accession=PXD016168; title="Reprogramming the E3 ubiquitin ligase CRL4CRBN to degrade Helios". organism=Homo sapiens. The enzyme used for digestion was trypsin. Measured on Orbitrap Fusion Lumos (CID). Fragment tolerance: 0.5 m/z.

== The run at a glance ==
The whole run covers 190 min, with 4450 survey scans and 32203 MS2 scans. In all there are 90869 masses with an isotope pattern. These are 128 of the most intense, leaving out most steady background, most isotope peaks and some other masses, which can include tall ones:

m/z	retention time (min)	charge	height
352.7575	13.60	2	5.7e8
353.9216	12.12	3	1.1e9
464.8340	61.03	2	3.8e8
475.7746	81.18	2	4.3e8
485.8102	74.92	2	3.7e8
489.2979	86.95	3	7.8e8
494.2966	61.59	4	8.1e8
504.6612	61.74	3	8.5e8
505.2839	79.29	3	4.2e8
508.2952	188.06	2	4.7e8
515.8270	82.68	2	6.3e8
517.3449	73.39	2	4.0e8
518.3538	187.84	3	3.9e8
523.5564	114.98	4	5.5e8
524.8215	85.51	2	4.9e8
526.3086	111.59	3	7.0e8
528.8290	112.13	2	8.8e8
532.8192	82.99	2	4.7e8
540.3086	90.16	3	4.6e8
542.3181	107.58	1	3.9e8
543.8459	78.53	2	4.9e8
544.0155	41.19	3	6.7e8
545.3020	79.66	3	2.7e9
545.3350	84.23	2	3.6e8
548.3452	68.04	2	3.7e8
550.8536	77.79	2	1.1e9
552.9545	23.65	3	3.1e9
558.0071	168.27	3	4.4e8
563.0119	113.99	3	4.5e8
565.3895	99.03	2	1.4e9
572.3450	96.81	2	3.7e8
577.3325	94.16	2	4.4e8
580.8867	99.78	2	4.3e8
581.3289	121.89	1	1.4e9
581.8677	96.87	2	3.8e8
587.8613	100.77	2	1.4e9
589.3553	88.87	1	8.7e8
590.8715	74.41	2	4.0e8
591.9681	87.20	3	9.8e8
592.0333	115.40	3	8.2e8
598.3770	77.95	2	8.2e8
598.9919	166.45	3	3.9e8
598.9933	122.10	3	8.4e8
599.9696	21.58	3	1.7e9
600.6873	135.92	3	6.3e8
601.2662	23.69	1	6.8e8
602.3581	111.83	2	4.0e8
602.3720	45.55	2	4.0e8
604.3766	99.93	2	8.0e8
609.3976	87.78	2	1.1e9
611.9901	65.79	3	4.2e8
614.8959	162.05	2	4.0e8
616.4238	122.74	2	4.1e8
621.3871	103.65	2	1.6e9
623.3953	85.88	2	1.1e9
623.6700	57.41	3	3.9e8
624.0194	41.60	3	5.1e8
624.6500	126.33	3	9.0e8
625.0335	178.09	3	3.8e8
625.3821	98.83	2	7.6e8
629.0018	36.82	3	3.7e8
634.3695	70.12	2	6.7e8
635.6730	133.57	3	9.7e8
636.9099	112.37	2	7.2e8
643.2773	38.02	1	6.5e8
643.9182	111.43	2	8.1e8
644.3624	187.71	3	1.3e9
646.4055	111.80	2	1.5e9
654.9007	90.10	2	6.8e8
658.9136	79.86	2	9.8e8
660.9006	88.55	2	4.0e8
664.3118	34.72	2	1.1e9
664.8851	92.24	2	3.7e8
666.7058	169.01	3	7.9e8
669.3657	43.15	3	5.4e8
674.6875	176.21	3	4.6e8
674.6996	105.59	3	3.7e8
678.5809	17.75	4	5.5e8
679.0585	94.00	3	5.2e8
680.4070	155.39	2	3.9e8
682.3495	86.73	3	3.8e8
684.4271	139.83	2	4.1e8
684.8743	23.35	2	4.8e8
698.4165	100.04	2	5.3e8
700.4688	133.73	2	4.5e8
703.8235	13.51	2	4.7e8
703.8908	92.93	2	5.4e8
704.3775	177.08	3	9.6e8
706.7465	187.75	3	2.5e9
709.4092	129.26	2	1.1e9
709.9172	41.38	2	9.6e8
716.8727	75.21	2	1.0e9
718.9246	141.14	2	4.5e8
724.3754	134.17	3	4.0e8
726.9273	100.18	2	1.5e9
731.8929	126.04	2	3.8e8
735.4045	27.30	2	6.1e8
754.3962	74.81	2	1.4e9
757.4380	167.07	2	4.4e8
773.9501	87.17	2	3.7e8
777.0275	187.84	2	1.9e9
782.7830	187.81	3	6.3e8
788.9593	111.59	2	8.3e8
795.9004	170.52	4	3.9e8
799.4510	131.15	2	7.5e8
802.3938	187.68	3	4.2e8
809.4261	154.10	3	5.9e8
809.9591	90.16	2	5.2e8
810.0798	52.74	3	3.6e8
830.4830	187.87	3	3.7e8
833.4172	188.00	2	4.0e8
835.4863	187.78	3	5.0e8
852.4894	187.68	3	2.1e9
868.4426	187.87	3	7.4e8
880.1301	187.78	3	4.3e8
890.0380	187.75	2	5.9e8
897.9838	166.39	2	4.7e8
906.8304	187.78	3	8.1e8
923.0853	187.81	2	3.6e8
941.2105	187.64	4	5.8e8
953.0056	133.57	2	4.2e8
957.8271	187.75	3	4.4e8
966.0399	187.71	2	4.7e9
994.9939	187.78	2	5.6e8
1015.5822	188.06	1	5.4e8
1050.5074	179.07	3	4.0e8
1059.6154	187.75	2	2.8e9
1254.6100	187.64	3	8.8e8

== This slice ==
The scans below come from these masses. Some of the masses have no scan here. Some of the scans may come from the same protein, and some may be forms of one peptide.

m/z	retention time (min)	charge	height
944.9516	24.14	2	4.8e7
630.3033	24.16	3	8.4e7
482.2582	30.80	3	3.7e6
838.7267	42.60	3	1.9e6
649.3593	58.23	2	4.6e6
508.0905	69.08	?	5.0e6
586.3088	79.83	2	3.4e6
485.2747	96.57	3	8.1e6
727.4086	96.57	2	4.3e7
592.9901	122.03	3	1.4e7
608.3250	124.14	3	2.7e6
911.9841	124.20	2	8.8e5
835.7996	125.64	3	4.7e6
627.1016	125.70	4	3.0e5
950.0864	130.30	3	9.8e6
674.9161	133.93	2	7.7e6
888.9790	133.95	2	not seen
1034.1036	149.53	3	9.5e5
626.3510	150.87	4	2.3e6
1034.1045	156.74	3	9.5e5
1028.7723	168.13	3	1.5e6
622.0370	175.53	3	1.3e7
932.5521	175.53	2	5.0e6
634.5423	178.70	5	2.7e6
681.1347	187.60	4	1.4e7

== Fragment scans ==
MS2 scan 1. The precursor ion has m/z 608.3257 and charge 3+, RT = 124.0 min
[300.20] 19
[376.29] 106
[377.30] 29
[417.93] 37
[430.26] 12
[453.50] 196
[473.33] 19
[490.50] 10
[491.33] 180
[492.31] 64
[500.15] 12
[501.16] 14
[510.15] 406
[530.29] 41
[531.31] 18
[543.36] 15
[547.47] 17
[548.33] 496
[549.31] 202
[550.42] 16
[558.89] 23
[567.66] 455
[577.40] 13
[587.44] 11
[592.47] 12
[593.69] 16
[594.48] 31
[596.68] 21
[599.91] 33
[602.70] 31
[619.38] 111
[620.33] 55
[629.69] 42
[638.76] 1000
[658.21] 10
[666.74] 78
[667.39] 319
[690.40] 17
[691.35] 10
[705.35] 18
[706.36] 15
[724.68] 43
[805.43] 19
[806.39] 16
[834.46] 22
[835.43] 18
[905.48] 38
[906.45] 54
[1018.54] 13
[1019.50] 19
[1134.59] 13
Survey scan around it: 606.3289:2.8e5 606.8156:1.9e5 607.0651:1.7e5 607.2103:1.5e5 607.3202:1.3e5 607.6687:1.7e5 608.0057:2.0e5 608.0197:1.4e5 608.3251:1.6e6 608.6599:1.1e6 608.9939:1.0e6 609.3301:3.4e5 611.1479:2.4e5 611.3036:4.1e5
Fragment assignments: y1 +K[TMT6plex] 376.29, y2 +D 491.33, y3 +G 548.33, y4 +A 619.38, y6 +DA 805.43, b5 834.46, b6 +A 905.48, b6²⁺ 453.50, b7 +L 1018.54, b7²⁺ 510.15, b8²⁺ +D 567.66, b10²⁺ +AA 638.76, b11²⁺ +G 666.74, y3-H2O 530.29, y1+i 377.30, y2+i 492.31, y3-H2O+i 531.31, y4+i 620.33
Matches:
* [TMT6plex]-T[Formyl]AFQEALDAAGDK[TMT6plex] (highly likely)
Source protein: Thioredoxin (TXN, P10599)

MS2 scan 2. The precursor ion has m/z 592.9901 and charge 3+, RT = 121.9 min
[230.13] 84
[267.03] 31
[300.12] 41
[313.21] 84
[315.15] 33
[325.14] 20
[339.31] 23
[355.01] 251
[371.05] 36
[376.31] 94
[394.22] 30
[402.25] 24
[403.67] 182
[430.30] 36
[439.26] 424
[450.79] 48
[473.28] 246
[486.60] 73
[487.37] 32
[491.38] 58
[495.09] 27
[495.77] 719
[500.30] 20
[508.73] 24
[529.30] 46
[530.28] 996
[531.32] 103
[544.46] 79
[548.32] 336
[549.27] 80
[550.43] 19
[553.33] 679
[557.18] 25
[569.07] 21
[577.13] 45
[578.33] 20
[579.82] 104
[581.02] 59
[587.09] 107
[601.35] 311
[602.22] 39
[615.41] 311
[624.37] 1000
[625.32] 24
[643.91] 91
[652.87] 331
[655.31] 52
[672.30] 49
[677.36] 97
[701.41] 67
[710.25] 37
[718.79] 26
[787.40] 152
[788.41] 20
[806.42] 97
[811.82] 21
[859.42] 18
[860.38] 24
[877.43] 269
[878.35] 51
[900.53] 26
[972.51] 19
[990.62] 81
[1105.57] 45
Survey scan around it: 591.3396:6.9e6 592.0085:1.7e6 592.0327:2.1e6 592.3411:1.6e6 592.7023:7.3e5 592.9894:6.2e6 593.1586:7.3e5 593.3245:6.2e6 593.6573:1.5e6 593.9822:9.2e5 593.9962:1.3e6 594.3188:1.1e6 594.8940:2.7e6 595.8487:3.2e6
Fragment assignments: none made
Matches: none found

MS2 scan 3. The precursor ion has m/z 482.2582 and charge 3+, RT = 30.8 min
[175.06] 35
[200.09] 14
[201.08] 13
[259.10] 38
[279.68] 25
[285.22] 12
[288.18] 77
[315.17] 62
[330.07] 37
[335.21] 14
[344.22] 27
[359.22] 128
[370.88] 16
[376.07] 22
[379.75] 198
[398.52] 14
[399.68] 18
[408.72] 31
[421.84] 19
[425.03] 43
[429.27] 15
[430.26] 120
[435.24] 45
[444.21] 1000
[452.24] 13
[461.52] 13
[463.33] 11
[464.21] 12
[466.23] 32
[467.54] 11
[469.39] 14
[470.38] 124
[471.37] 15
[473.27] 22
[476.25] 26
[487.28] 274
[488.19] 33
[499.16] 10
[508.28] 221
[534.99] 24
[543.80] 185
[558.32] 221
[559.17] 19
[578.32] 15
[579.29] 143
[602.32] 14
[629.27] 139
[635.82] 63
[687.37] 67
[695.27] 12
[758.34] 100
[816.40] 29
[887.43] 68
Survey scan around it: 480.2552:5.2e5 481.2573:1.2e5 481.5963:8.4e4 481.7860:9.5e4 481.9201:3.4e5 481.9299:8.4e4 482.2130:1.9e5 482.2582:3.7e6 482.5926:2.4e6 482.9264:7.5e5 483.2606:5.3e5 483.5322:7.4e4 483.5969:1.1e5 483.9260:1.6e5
Fragment assignments: y1 +R 175.06, y2 +L 288.18, y3 +A 359.22, y4 +A 430.26, y5 +G 487.28, y7 +EA 687.37, y7²⁺ 344.22, y8 +E 816.40, y8²⁺ 408.72, b4 629.27, b5 +E 758.34, b5²⁺ 379.75, b8²⁺ +EAG 508.28, b9²⁺ +A 543.80, b10²⁺ +A 579.29, b11²⁺ +L 635.82, y9²⁺ or b6²⁺ 444.21, b3 or y6 558.32, p-H2O³⁺ 476.25, y5+i 488.19
Matches:
* [TMT6plex]-AQEAEEAGAALR (almost certain)
Source protein: Arf-GAP with coiled-coil, ANK repeat and PH domain-containing protein 1 (ACAP1, Q15027)

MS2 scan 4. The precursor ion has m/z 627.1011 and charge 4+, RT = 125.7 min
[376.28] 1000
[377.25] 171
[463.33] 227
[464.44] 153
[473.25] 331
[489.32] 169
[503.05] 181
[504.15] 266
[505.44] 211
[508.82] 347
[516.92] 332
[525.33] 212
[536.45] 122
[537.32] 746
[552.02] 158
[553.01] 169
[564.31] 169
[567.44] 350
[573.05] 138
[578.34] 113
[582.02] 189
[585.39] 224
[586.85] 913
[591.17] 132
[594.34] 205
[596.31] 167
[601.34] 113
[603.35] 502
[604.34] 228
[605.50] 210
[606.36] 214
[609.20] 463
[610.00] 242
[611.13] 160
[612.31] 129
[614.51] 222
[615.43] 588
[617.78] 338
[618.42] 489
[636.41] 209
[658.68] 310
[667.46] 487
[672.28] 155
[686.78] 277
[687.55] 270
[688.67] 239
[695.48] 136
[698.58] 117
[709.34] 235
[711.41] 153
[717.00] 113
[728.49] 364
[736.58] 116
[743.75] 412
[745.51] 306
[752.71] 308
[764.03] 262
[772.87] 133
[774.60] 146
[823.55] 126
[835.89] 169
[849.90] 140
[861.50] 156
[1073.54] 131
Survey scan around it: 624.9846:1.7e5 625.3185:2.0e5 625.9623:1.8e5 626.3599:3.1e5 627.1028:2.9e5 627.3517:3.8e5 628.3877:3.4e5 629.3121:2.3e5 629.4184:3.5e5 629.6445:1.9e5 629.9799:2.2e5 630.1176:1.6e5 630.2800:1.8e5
Fragment assignments: y1 +K[TMT6plex] 376.28, y2 +L 489.32, y3 +N 603.35, y8²⁺ 516.92, y9²⁺ +T 567.44, y10²⁺ +T 617.78, y11²⁺ +V 667.46, y12²⁺ +V 717.00, y13²⁺ +G 745.51, b8 1073.54, b10²⁺ +VV 636.41, b11²⁺ +T 686.78, b13²⁺ +TA 772.87, b14²⁺ +T 823.55, y3-H2O 585.39, b12-H2O²⁺ 728.49, y1+i 377.25, y3+i 604.34
Matches:
* [TMT6plex]-QVETEEAGVVTTATASVNLK[TMT6plex] (almost certain)
Source protein: PC4 and SFRS1-interacting protein (PSIP1, O75475)

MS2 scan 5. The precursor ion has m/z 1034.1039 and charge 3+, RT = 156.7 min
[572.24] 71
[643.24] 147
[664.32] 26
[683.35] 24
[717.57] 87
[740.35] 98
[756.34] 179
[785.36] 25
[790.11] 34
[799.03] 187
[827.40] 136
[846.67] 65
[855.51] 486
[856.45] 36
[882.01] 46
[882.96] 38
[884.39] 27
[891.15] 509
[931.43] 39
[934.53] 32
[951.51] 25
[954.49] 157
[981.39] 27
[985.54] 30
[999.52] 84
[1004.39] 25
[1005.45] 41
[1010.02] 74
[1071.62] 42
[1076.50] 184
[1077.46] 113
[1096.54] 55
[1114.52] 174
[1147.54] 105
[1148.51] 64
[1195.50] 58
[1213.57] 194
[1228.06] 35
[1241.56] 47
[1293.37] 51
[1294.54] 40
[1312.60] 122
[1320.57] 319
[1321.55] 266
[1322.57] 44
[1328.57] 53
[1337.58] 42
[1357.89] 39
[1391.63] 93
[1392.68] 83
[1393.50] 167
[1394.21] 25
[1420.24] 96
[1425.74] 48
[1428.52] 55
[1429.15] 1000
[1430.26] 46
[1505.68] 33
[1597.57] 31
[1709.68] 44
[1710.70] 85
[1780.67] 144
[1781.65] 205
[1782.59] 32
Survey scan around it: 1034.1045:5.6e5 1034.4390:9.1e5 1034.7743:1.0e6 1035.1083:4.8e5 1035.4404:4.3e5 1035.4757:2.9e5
Fragment assignments: y12 1320.57, y13 +A 1391.63, b5 931.43, b7 +SE 1147.54, b11²⁺ 717.57, b12²⁺ +Y 799.03, b13 +L 1709.68, b13²⁺ 855.51, b14 +A 1780.67, b14²⁺ 891.15, b23²⁺ 1393.50, b24²⁺ +A 1428.52, y10-H2O 1076.50, b14-H2O²⁺ 882.01, y10-H2O+i 1077.46, b7+i 1148.51, y12+i 1321.55, y13+i 1392.68
Matches:
* [TMT6plex]-DM[Oxidation]YM[Oxidation]ESEGGDGYLAPENGYLMEAAPE (about even)
Source protein: U1 small nuclear ribonucleoprotein 70 kDa (SNRNP70, P08621), if the peptide is right

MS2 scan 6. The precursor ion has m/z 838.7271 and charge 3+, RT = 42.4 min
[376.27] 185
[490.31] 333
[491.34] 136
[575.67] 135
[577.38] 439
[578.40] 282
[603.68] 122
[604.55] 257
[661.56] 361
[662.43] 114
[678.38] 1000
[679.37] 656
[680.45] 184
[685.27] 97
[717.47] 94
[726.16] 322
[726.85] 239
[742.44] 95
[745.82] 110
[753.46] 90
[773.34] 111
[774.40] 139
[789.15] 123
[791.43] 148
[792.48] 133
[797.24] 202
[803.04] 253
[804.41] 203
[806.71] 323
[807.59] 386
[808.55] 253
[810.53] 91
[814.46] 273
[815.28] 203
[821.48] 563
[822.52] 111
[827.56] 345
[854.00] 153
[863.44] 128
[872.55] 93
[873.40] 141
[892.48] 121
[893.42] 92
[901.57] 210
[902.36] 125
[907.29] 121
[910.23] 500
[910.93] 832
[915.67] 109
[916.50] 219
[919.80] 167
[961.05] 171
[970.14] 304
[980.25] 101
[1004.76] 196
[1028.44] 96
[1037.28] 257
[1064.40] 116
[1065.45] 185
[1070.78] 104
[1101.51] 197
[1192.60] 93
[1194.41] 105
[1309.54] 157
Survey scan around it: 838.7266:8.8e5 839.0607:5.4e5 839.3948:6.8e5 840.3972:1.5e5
Fragment assignments: y1 +K[TMT6plex] 376.27, y2 +N 490.31, y3 +S 577.38, y4 +T 678.38, y5 +I 791.43, y6 +T 892.48, y10²⁺ 661.56, y11²⁺ +E 726.16, y12²⁺ +Y 807.59, y14²⁺ +ES 915.67, b6 685.27, b7 +E 814.46, b8 +S 901.57, b9 +Y 1064.40, b14-H2O²⁺ 803.04, a8 873.40, y2+i 491.34
Matches:
* NSIQNQESYEDGPC[Carbamidomethyl]TITSNK[TMT6plex] (almost certain)
Source protein: Trafficking protein particle complex subunit 8 (TRAPPC8, Q9Y2L5)

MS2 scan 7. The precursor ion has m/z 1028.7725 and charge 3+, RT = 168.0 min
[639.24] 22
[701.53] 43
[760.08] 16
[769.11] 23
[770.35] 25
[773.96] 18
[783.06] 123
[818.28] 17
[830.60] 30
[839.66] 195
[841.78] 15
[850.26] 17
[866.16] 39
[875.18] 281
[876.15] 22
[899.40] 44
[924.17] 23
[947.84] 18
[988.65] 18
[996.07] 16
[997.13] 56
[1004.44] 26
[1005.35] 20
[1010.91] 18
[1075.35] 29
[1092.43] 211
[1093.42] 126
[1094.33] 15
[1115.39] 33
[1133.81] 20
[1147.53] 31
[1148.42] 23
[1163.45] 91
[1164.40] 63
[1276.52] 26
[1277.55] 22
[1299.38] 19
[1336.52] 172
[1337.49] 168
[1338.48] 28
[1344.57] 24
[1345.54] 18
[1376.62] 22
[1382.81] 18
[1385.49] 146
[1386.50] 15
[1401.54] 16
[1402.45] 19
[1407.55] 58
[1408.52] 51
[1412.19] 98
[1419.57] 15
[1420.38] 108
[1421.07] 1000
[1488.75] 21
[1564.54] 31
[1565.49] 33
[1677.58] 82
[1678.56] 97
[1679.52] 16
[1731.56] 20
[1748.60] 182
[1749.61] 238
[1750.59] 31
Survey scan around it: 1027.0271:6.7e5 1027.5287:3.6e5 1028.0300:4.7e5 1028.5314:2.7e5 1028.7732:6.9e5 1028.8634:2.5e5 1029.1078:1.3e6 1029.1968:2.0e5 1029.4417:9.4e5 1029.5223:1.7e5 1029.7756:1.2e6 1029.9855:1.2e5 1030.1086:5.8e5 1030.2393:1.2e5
Fragment assignments: y12 1336.52, y13 +A 1407.55, b3 +[TMT6plex]-DMY 639.24, b4 +M 770.35, b5 +E 899.40, b7 +SE 1115.39, b10 +GGD 1344.57, b11 +G 1401.54, b12 +Y 1564.54, b12²⁺ 783.06, b13 +L 1677.58, b13²⁺ 839.66, b14 +A 1748.60, b14²⁺ 875.18, b23²⁺ 1385.49, b24²⁺ +A 1421.07, y10-H2O 1092.43, y12+i 1337.49, b10+i 1345.54, y13+i 1408.52, b12+i 1565.49, b13+i 1678.56, b14+i 1749.61
Matches:
* [TMT6plex]-DMYMESEGGDGYLAPENGYLM[Oxidation]EAAPE (highly likely)
Source protein: U1 small nuclear ribonucleoprotein 70 kDa (SNRNP70, P08621)

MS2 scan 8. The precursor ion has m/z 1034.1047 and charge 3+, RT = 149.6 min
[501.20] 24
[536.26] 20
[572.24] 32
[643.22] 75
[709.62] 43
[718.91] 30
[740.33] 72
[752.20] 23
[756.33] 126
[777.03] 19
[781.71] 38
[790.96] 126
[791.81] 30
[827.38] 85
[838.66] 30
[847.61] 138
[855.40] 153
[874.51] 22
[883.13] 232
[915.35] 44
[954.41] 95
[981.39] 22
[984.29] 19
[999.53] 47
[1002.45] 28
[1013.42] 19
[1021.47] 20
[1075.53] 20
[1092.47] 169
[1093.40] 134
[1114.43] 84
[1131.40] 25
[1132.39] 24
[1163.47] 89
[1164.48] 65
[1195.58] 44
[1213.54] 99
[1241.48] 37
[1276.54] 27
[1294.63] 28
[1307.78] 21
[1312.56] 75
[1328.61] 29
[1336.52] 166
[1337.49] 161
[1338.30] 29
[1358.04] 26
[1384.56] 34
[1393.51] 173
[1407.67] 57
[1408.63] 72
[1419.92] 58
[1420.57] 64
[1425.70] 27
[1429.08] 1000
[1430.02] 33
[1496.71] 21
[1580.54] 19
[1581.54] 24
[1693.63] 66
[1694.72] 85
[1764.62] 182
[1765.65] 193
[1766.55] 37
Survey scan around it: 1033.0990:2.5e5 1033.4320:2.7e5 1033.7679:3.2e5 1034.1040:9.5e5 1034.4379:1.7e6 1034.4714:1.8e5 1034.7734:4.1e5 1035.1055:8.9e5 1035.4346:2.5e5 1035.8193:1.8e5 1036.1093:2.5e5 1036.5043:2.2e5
Fragment assignments: y12 1336.52, y13 +A 1407.67, b5 915.35, b6 +S 1002.45, b7 +E 1131.40, b12 1580.54, b12²⁺ 790.96, b13 +L 1693.63, b13²⁺ 847.61, b14 +A 1764.62, b14²⁺ 883.13, b19²⁺ 1163.47, b23²⁺ 1393.51, b24²⁺ +A 1429.08, y10-H2O 1092.47, y10-H2O+i 1093.40, y12+i 1337.49, b13+i 1694.72, b14+i 1765.65
Matches:
* [TMT6plex]-DM[Oxidation]YMESEGGDGYLAPENGYLM[Oxidation]EAAPE (less likely)
* [TMT6plex]-DMYM[Oxidation]ESEGGDGYLAPENGYLM[Oxidation]EAAPE (less likely)
Source protein: U1 small nuclear ribonucleoprotein 70 kDa (SNRNP70, P08621), if the peptide is right

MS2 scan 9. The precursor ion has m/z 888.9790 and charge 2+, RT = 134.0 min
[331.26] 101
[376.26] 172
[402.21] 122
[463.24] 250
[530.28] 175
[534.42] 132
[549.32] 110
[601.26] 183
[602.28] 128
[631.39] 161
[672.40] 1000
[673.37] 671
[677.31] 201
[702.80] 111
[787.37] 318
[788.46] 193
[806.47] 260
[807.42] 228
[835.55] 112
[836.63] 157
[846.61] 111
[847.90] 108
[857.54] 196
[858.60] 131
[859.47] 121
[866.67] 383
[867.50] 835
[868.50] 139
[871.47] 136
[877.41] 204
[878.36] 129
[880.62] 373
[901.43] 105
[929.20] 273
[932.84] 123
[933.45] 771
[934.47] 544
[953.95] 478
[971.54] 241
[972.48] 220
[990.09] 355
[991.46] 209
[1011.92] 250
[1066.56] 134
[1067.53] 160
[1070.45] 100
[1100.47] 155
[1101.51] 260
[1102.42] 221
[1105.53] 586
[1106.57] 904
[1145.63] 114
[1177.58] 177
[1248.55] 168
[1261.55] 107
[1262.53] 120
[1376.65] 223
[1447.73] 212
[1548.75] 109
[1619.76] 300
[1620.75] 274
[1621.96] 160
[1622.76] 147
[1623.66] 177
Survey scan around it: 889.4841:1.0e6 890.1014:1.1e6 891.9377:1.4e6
Fragment assignments: y1 +K[TMT6plex] 376.26, y3 +GD[Dehydrated] 530.28, y4 +A 601.26, y5 +A 672.40, y6 +D 787.37, y8 +AL 971.54, y9 +E 1100.47, b1 +[TMT6plex]-T 331.26, b2 +A 402.21, b3 +F 549.32, b4 +Q 677.31, b5 +E 806.47, b6 +A 877.41, b8 +LD 1105.53, b6+i 878.36
Matches:
* [TMT6plex]-TAFQEALDAAGD[Dehydrated]K[TMT6plex] (highly likely)
Source protein: Thioredoxin (TXN, P10599)

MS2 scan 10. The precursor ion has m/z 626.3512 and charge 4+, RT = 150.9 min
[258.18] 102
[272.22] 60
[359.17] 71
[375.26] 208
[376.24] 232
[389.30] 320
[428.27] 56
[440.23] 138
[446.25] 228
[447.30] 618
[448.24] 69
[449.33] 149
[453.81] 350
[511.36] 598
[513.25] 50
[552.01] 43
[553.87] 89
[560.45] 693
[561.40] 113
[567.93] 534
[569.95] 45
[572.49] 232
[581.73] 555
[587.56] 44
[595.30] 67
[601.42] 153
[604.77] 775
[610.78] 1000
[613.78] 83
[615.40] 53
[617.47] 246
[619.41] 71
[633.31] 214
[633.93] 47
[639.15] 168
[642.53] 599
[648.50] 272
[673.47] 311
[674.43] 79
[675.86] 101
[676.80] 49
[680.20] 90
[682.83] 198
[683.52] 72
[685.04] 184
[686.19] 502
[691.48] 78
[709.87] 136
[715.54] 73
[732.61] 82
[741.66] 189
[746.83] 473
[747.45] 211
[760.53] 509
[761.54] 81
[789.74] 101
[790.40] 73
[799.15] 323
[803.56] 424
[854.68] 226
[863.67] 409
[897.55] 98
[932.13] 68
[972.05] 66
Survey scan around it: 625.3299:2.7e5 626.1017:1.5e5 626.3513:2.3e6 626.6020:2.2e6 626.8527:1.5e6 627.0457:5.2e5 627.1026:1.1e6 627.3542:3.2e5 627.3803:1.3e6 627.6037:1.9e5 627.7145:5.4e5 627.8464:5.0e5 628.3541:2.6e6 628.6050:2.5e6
Fragment assignments: y1 +K[TMT6plex] 376.24, y2 +A 447.30, y3 +L 560.45, y4 +I 673.47, y5 +S 760.53, y6 +H 897.55, y6²⁺ 449.33, y9²⁺ +VQI 619.41, y10²⁺ +M 685.04, y11²⁺ +L 741.66, y12²⁺ +D 799.15, y13²⁺ +E 863.67, y14²⁺ +H 932.13, b1 +[TMT6plex]-E 359.17, b2 +S 446.25, b5²⁺ +PPH 389.30, b6²⁺ +E 453.81, b7²⁺ +D 511.36, b8²⁺ +L 567.93, b9²⁺ +M 633.31, b10²⁺ +V 682.83, b11²⁺ +Q 746.83, b12²⁺ +I 803.56, b13³⁺ +H 581.73, b16³⁺ +SIL 686.19, y11-H2O²⁺ 732.61, y13-H2O²⁺ 854.68, b2-H2O 428.27, y2+i 448.24, y3+i 561.40, y4+i 674.43, y5+i 761.54
Matches:
* [TMT6plex]-ESPPHEDLMVQIHSILAK[TMT6plex] (almost certain)
Source protein: Cytosolic carboxypeptidase 1 (AGTPBP1, Q9UPW5)

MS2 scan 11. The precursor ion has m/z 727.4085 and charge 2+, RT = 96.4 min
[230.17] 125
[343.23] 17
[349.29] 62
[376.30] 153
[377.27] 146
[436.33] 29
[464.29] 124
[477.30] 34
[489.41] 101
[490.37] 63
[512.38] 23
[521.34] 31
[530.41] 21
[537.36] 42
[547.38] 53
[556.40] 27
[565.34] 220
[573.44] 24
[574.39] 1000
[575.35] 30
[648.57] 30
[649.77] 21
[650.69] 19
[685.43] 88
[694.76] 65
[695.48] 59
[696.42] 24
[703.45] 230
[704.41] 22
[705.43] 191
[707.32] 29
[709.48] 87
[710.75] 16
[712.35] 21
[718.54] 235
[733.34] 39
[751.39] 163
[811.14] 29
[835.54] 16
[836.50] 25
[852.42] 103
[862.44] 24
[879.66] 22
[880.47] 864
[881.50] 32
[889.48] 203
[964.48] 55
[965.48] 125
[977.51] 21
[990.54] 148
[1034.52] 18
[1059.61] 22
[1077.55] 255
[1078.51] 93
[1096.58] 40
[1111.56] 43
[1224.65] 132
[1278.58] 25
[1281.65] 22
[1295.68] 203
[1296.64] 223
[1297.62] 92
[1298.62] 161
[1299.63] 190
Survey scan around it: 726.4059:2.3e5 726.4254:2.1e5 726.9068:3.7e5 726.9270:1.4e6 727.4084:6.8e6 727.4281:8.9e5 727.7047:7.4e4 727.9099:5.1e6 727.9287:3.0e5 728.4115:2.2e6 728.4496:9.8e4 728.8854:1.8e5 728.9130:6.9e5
Fragment assignments: y1 +K[TMT6plex] 376.30, y2 +T 477.30, y3 +P 574.39, y4 +E 703.45, y5 +W 889.48, y6 +T 990.54, y7 +S 1077.55, b1 +[TMT6plex]-F 377.27, b2 +S 464.29, b3 +T 565.34, b4 +W 751.39, b5 +E 880.47, b6 +P 977.51, y3-H2O 556.40, y4-H2O 685.43, y7-H2O 1059.61, b3-H2O 547.38, b4-H2O 733.34, b5-H2O 862.44, a1 349.29, a2 436.33, a3 537.36, a5 852.42, p-H2O²⁺ 718.54, y3+i 575.35, y4+i 704.41, b5+i 881.50
Matches:
* [TMT6plex]-FSTWEPTK[TMT6plex] (almost certain)
Source protein: Ubiquitin carboxyl-terminal hydrolase 22 (USP22, Q9UPT9)

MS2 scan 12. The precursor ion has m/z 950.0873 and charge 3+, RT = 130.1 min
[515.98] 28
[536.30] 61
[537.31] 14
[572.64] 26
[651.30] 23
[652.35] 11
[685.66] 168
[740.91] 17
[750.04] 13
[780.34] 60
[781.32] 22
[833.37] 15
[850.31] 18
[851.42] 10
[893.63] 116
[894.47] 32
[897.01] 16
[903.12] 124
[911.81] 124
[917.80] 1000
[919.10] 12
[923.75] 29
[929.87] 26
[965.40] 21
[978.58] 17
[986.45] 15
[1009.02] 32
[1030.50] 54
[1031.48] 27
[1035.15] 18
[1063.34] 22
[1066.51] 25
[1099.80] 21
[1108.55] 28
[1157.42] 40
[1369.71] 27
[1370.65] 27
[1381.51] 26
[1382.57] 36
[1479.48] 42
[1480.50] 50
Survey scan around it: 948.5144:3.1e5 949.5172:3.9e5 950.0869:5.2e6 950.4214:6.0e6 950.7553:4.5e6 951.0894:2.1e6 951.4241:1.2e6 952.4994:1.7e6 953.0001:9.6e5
Fragment assignments: y2 +C[Carbamidomethyl]K[TMT6plex] 536.30, y3 +D 651.30, y4 +E 780.34, y6 +HL 1030.50, y6²⁺ 515.98, y9 +PEI 1369.71, y9²⁺ 685.66, y12²⁺ +TWE 893.63, b7 1063.34, b10 +TWE 1479.48, b17²⁺ 1157.42, b6-H3PO4 850.31, b7-H3PO4 965.40, b10-H3PO4 1381.51, b14-H3PO4²⁺ 929.87, p-H3PO4³⁺ 917.80, y2+i 537.31, y3+i 652.35, y4+i 781.32, b6-H3PO4+i 851.42, y6+i 1031.48, y9+i 1370.65
Matches:
* [TMT6plex]-GYTS[Phospho]DDDTWEPEIHLEDC[Carbamidomethyl]K[TMT6plex] (more likely than not)
* [TMT6plex]-GYT[Phospho]SDDDTWEPEIHLEDC[Carbamidomethyl]K[TMT6plex] (less likely)
Source protein: M-phase phosphoprotein 8 (MPHOSPH8, Q99549)

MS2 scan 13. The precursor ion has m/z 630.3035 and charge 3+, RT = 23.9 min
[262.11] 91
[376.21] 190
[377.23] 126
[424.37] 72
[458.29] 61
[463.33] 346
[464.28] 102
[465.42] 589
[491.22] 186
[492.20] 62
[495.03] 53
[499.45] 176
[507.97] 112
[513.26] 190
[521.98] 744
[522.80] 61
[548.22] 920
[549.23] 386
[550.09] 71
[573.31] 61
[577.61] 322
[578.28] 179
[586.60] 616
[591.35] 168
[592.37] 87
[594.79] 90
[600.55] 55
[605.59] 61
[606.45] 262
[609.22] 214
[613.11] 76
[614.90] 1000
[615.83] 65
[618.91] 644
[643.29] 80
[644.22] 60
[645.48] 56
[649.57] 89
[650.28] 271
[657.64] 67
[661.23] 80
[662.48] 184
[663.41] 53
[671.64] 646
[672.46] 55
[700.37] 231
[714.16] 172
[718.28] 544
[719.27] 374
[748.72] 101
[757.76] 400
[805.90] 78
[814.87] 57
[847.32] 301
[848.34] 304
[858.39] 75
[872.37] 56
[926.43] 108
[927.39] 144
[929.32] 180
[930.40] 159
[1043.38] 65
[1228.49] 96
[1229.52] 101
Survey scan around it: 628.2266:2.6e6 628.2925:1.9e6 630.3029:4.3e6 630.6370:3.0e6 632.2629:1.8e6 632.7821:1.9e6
Fragment assignments: y2 +SR 262.11, y4 +ND 491.22, y5 +G 548.22, y6 +L 661.23, y7 +G 718.28, y8 +E 847.32, y8²⁺ 424.37, b4 458.29, b6 +GQ 643.29, b8 +DN 872.37, b9 +G 929.32, b9²⁺ 465.42, b10²⁺ +L 521.98, b11²⁺ +E 586.60, b12 +G 1228.49, b12²⁺ 614.90, b13²⁺ +L 671.64, b16²⁺ +GND 814.87, y12-NH3 1229.52, b13-H2O²⁺ 662.48, y4+i 492.20, y5+i 549.23
Matches:
* [TMT6plex]-GGGGGQDNGLEGLGNDSR (almost certain)
Source protein: U1 small nuclear ribonucleoprotein 70 kDa (SNRNP70, P08621)

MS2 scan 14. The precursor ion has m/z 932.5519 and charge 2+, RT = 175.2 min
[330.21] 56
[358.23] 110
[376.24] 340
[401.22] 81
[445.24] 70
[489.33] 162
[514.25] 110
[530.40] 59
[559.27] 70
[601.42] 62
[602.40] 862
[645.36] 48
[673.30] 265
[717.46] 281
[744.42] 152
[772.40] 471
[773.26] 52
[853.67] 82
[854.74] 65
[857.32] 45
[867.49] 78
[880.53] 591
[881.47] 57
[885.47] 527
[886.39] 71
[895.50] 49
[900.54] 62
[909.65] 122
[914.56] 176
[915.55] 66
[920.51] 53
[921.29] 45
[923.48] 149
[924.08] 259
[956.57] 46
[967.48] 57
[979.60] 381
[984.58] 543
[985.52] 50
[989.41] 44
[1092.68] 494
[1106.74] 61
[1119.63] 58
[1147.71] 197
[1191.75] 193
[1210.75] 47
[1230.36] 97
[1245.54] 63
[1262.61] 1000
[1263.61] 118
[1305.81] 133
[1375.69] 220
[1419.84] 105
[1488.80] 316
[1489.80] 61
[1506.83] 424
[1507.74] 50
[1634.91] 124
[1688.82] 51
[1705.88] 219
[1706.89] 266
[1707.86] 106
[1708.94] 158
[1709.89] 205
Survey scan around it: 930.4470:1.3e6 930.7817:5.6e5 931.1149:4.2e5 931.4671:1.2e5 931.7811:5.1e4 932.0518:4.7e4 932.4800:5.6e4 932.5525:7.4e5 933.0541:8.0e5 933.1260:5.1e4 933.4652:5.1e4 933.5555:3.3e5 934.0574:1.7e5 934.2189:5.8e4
Fragment assignments: y1 +K[TMT6plex] 376.24, y2 +L 489.33, y3 +L 602.40, y4 +D 717.46, y5 +Y 880.53, y6 +V 979.60, y7 +L 1092.68, y8 +V 1191.75, y9 +N 1305.81, y10 +N 1419.84, y11 +S 1506.83, b1 +[TMT6plex]-Q 358.23, b2 +S 445.24, b3 +N 559.27, b4 +N 673.30, b5 +V 772.40, b6 +L 885.47, b7 +V 984.58, b8 +Y 1147.71, b9 +D 1262.61, b10 +L 1375.69, b11 +L 1488.80, b6-H2O 867.49, b7-NH3 967.48, b9-NH3 1245.54, a1 330.21, a4 645.36, a5 744.42, a7 956.57, a8 1119.63, p-H2O²⁺ 923.48, b5+i 773.26, y5+i 881.47, b6+i 886.39, b7+i 985.52, b9+i 1263.61, y11+i 1507.74
Matches:
* [TMT6plex]-QSNNVLVYDLLK[TMT6plex] (almost certain)
Source protein: M-phase phosphoprotein 8 (MPHOSPH8, Q99549)

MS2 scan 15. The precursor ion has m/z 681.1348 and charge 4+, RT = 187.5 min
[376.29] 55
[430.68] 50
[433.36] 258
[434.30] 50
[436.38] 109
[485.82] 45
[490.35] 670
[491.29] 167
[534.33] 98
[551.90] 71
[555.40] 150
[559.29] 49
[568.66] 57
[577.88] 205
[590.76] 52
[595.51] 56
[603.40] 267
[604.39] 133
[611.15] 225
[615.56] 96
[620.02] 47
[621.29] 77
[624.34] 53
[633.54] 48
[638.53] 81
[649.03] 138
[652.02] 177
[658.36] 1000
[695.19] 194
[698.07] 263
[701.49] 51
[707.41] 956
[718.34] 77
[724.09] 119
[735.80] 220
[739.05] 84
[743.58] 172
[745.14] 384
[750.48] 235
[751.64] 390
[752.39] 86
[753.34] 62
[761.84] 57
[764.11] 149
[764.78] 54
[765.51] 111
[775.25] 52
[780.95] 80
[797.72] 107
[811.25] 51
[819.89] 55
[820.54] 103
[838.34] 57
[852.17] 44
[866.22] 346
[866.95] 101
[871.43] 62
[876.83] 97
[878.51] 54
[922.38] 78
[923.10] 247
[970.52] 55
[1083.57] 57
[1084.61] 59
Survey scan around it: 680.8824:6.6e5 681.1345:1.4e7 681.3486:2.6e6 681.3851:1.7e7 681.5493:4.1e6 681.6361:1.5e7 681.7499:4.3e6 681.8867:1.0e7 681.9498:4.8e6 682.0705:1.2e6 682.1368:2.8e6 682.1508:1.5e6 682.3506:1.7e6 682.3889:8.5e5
Fragment assignments: y1 +K[TMT6plex] 376.29, y2 +G 433.36, y3 +G 490.35, y4 +L 603.40, y5 +F 750.48, y6 +Q 878.51, y9²⁺ +FHI 638.53, y11²⁺ +PE 751.64, y12²⁺ +H 819.89, y13²⁺ +L 876.83, b3 +[TMT6plex]-EAE 559.29, b6 +LQA 871.43, b7 +V 970.52, b8 +L 1083.57, b9²⁺ +H 611.15, b11²⁺ +PE 724.09, b12²⁺ +F 797.72, b13²⁺ +H 866.22, b13³⁺ 577.88, b14³⁺ +I 615.56, b15³⁺ +Q 658.36, b16³⁺ +F 707.41, b17³⁺ +L 745.14, b18³⁺ +G 764.11, y2+i 434.30, y3+i 491.29, y4+i 604.39
Matches:
* [TMT6plex]-EAELQAVLHPEFHIQFLGGK[TMT6plex] (almost certain)
Source protein: FAST kinase domain-containing protein 4 (TBRG4, Q969Z0)

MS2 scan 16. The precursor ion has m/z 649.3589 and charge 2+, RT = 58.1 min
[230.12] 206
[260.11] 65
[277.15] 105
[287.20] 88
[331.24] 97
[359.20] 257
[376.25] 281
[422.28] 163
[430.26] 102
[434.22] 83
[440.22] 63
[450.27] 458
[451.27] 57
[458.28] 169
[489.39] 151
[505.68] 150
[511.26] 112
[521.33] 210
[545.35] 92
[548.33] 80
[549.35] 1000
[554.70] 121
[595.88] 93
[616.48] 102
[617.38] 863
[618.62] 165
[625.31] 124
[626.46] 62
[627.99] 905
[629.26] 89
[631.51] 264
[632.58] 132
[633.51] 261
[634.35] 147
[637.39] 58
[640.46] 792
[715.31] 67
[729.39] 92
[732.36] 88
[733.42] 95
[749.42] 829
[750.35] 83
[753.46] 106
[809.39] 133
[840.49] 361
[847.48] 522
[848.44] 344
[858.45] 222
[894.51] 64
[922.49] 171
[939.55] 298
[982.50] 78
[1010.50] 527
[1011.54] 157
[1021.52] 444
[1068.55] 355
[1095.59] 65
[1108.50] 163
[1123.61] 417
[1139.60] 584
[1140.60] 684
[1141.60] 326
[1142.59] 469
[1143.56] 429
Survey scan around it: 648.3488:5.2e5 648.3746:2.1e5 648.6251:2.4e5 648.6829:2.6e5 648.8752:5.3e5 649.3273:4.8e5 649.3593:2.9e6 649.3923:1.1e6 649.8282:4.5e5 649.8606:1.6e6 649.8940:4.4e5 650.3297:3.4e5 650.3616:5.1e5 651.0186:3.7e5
Fragment assignments: y3 +YIR 451.27, y6 +PSN 749.42, y7 +V 848.44, y8 +Y 1011.54, b1 +[TMT6plex]-G 287.20, b2 +Y 450.27, b3 +V 549.35, b5 +PS 733.42, b6 +N 847.48, b7 +Y 1010.50, b8 +I 1123.61, y3-NH3 434.22, y4-NH3 548.33, y6-NH3 732.36, b5-H2O 715.31, a2 422.28, a3 521.33, a7 982.50, a8 1095.59, p-H2O²⁺ 640.46, y6+i 750.35
Matches:
* [TMT6plex]-GYVPSNYIR (almost certain)
Source protein: Dynamin-binding protein (DNMBP, Q6XZF7)

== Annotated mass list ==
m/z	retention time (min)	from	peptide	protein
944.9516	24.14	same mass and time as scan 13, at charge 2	[TMT6plex]-GGGGGQDNGLEGLGNDSR	SNRNP70
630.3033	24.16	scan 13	[TMT6plex]-GGGGGQDNGLEGLGNDSR	SNRNP70
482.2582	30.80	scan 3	[TMT6plex]-AQEAEEAGAALR	ACAP1
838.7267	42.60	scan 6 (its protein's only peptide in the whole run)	NSIQNQESYEDGPC[Carbamidomethyl]TITSNK[TMT6plex]	TRAPPC8 (rests on one peptide)
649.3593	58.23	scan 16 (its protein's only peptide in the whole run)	[TMT6plex]-GYVPSNYIR	DNMBP (rests on one peptide)
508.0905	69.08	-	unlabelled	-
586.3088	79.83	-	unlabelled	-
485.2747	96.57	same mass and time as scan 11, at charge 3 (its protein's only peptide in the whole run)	[TMT6plex]-FSTWEPTK[TMT6plex]	USP22 (rests on one peptide)
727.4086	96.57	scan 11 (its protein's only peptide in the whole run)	[TMT6plex]-FSTWEPTK[TMT6plex]	USP22 (rests on one peptide)
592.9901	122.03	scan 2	unlabelled	-
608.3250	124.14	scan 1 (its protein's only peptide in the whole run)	[TMT6plex]-T[Formyl]AFQEALDAAGDK[TMT6plex]	TXN (rests on one peptide)
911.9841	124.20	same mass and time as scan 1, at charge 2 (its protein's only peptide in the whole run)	[TMT6plex]-T[Formyl]AFQEALDAAGDK[TMT6plex]	TXN (rests on one peptide)
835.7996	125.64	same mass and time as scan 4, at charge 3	[TMT6plex]-QVETEEAGVVTTATASVNLK[TMT6plex]	PSIP1
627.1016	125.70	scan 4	[TMT6plex]-QVETEEAGVVTTATASVNLK[TMT6plex]	PSIP1
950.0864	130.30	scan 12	[TMT6plex]-GYTS[Phospho]DDDTWEPEIHLEDC[Carbamidomethyl]K[TMT6plex] (site uncertain)	MPHOSPH8
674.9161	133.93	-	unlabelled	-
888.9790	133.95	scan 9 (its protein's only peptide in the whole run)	[TMT6plex]-TAFQEALDAAGD[Dehydrated]K[TMT6plex]	TXN (rests on one peptide)
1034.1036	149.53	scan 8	[TMT6plex]-DM[Oxidation]YMESEGGDGYLAPENGYLM[Oxidation]EAAPE (only a guess)	SNRNP70, if the peptide is right
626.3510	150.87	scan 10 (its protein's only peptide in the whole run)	[TMT6plex]-ESPPHEDLMVQIHSILAK[TMT6plex]	AGTPBP1 (rests on one peptide)
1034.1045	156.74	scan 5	[TMT6plex]-DM[Oxidation]YM[Oxidation]ESEGGDGYLAPENGYLMEAAPE (uncertain)	SNRNP70, if the peptide is right
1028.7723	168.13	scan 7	[TMT6plex]-DMYMESEGGDGYLAPENGYLM[Oxidation]EAAPE	SNRNP70
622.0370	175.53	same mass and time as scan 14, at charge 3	[TMT6plex]-QSNNVLVYDLLK[TMT6plex]	MPHOSPH8
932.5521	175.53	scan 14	[TMT6plex]-QSNNVLVYDLLK[TMT6plex]	MPHOSPH8
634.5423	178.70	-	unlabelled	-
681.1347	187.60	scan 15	[TMT6plex]-EAELQAVLHPEFHIQFLGGK[TMT6plex]	TBRG4

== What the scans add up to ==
- Scans 7 and 13: 2 peptides of U1 small nuclear ribonucleoprotein 70 kDa (SNRNP70, P08621). These scans cover residues 394-437 of its 437 residues. Scans 5 and 8 may belong here too.
- Scans 12 and 14: 2 peptides of M-phase phosphoprotein 8 (MPHOSPH8, Q99549). These scans cover residues 82-100 and 709-720 of its 860 residues.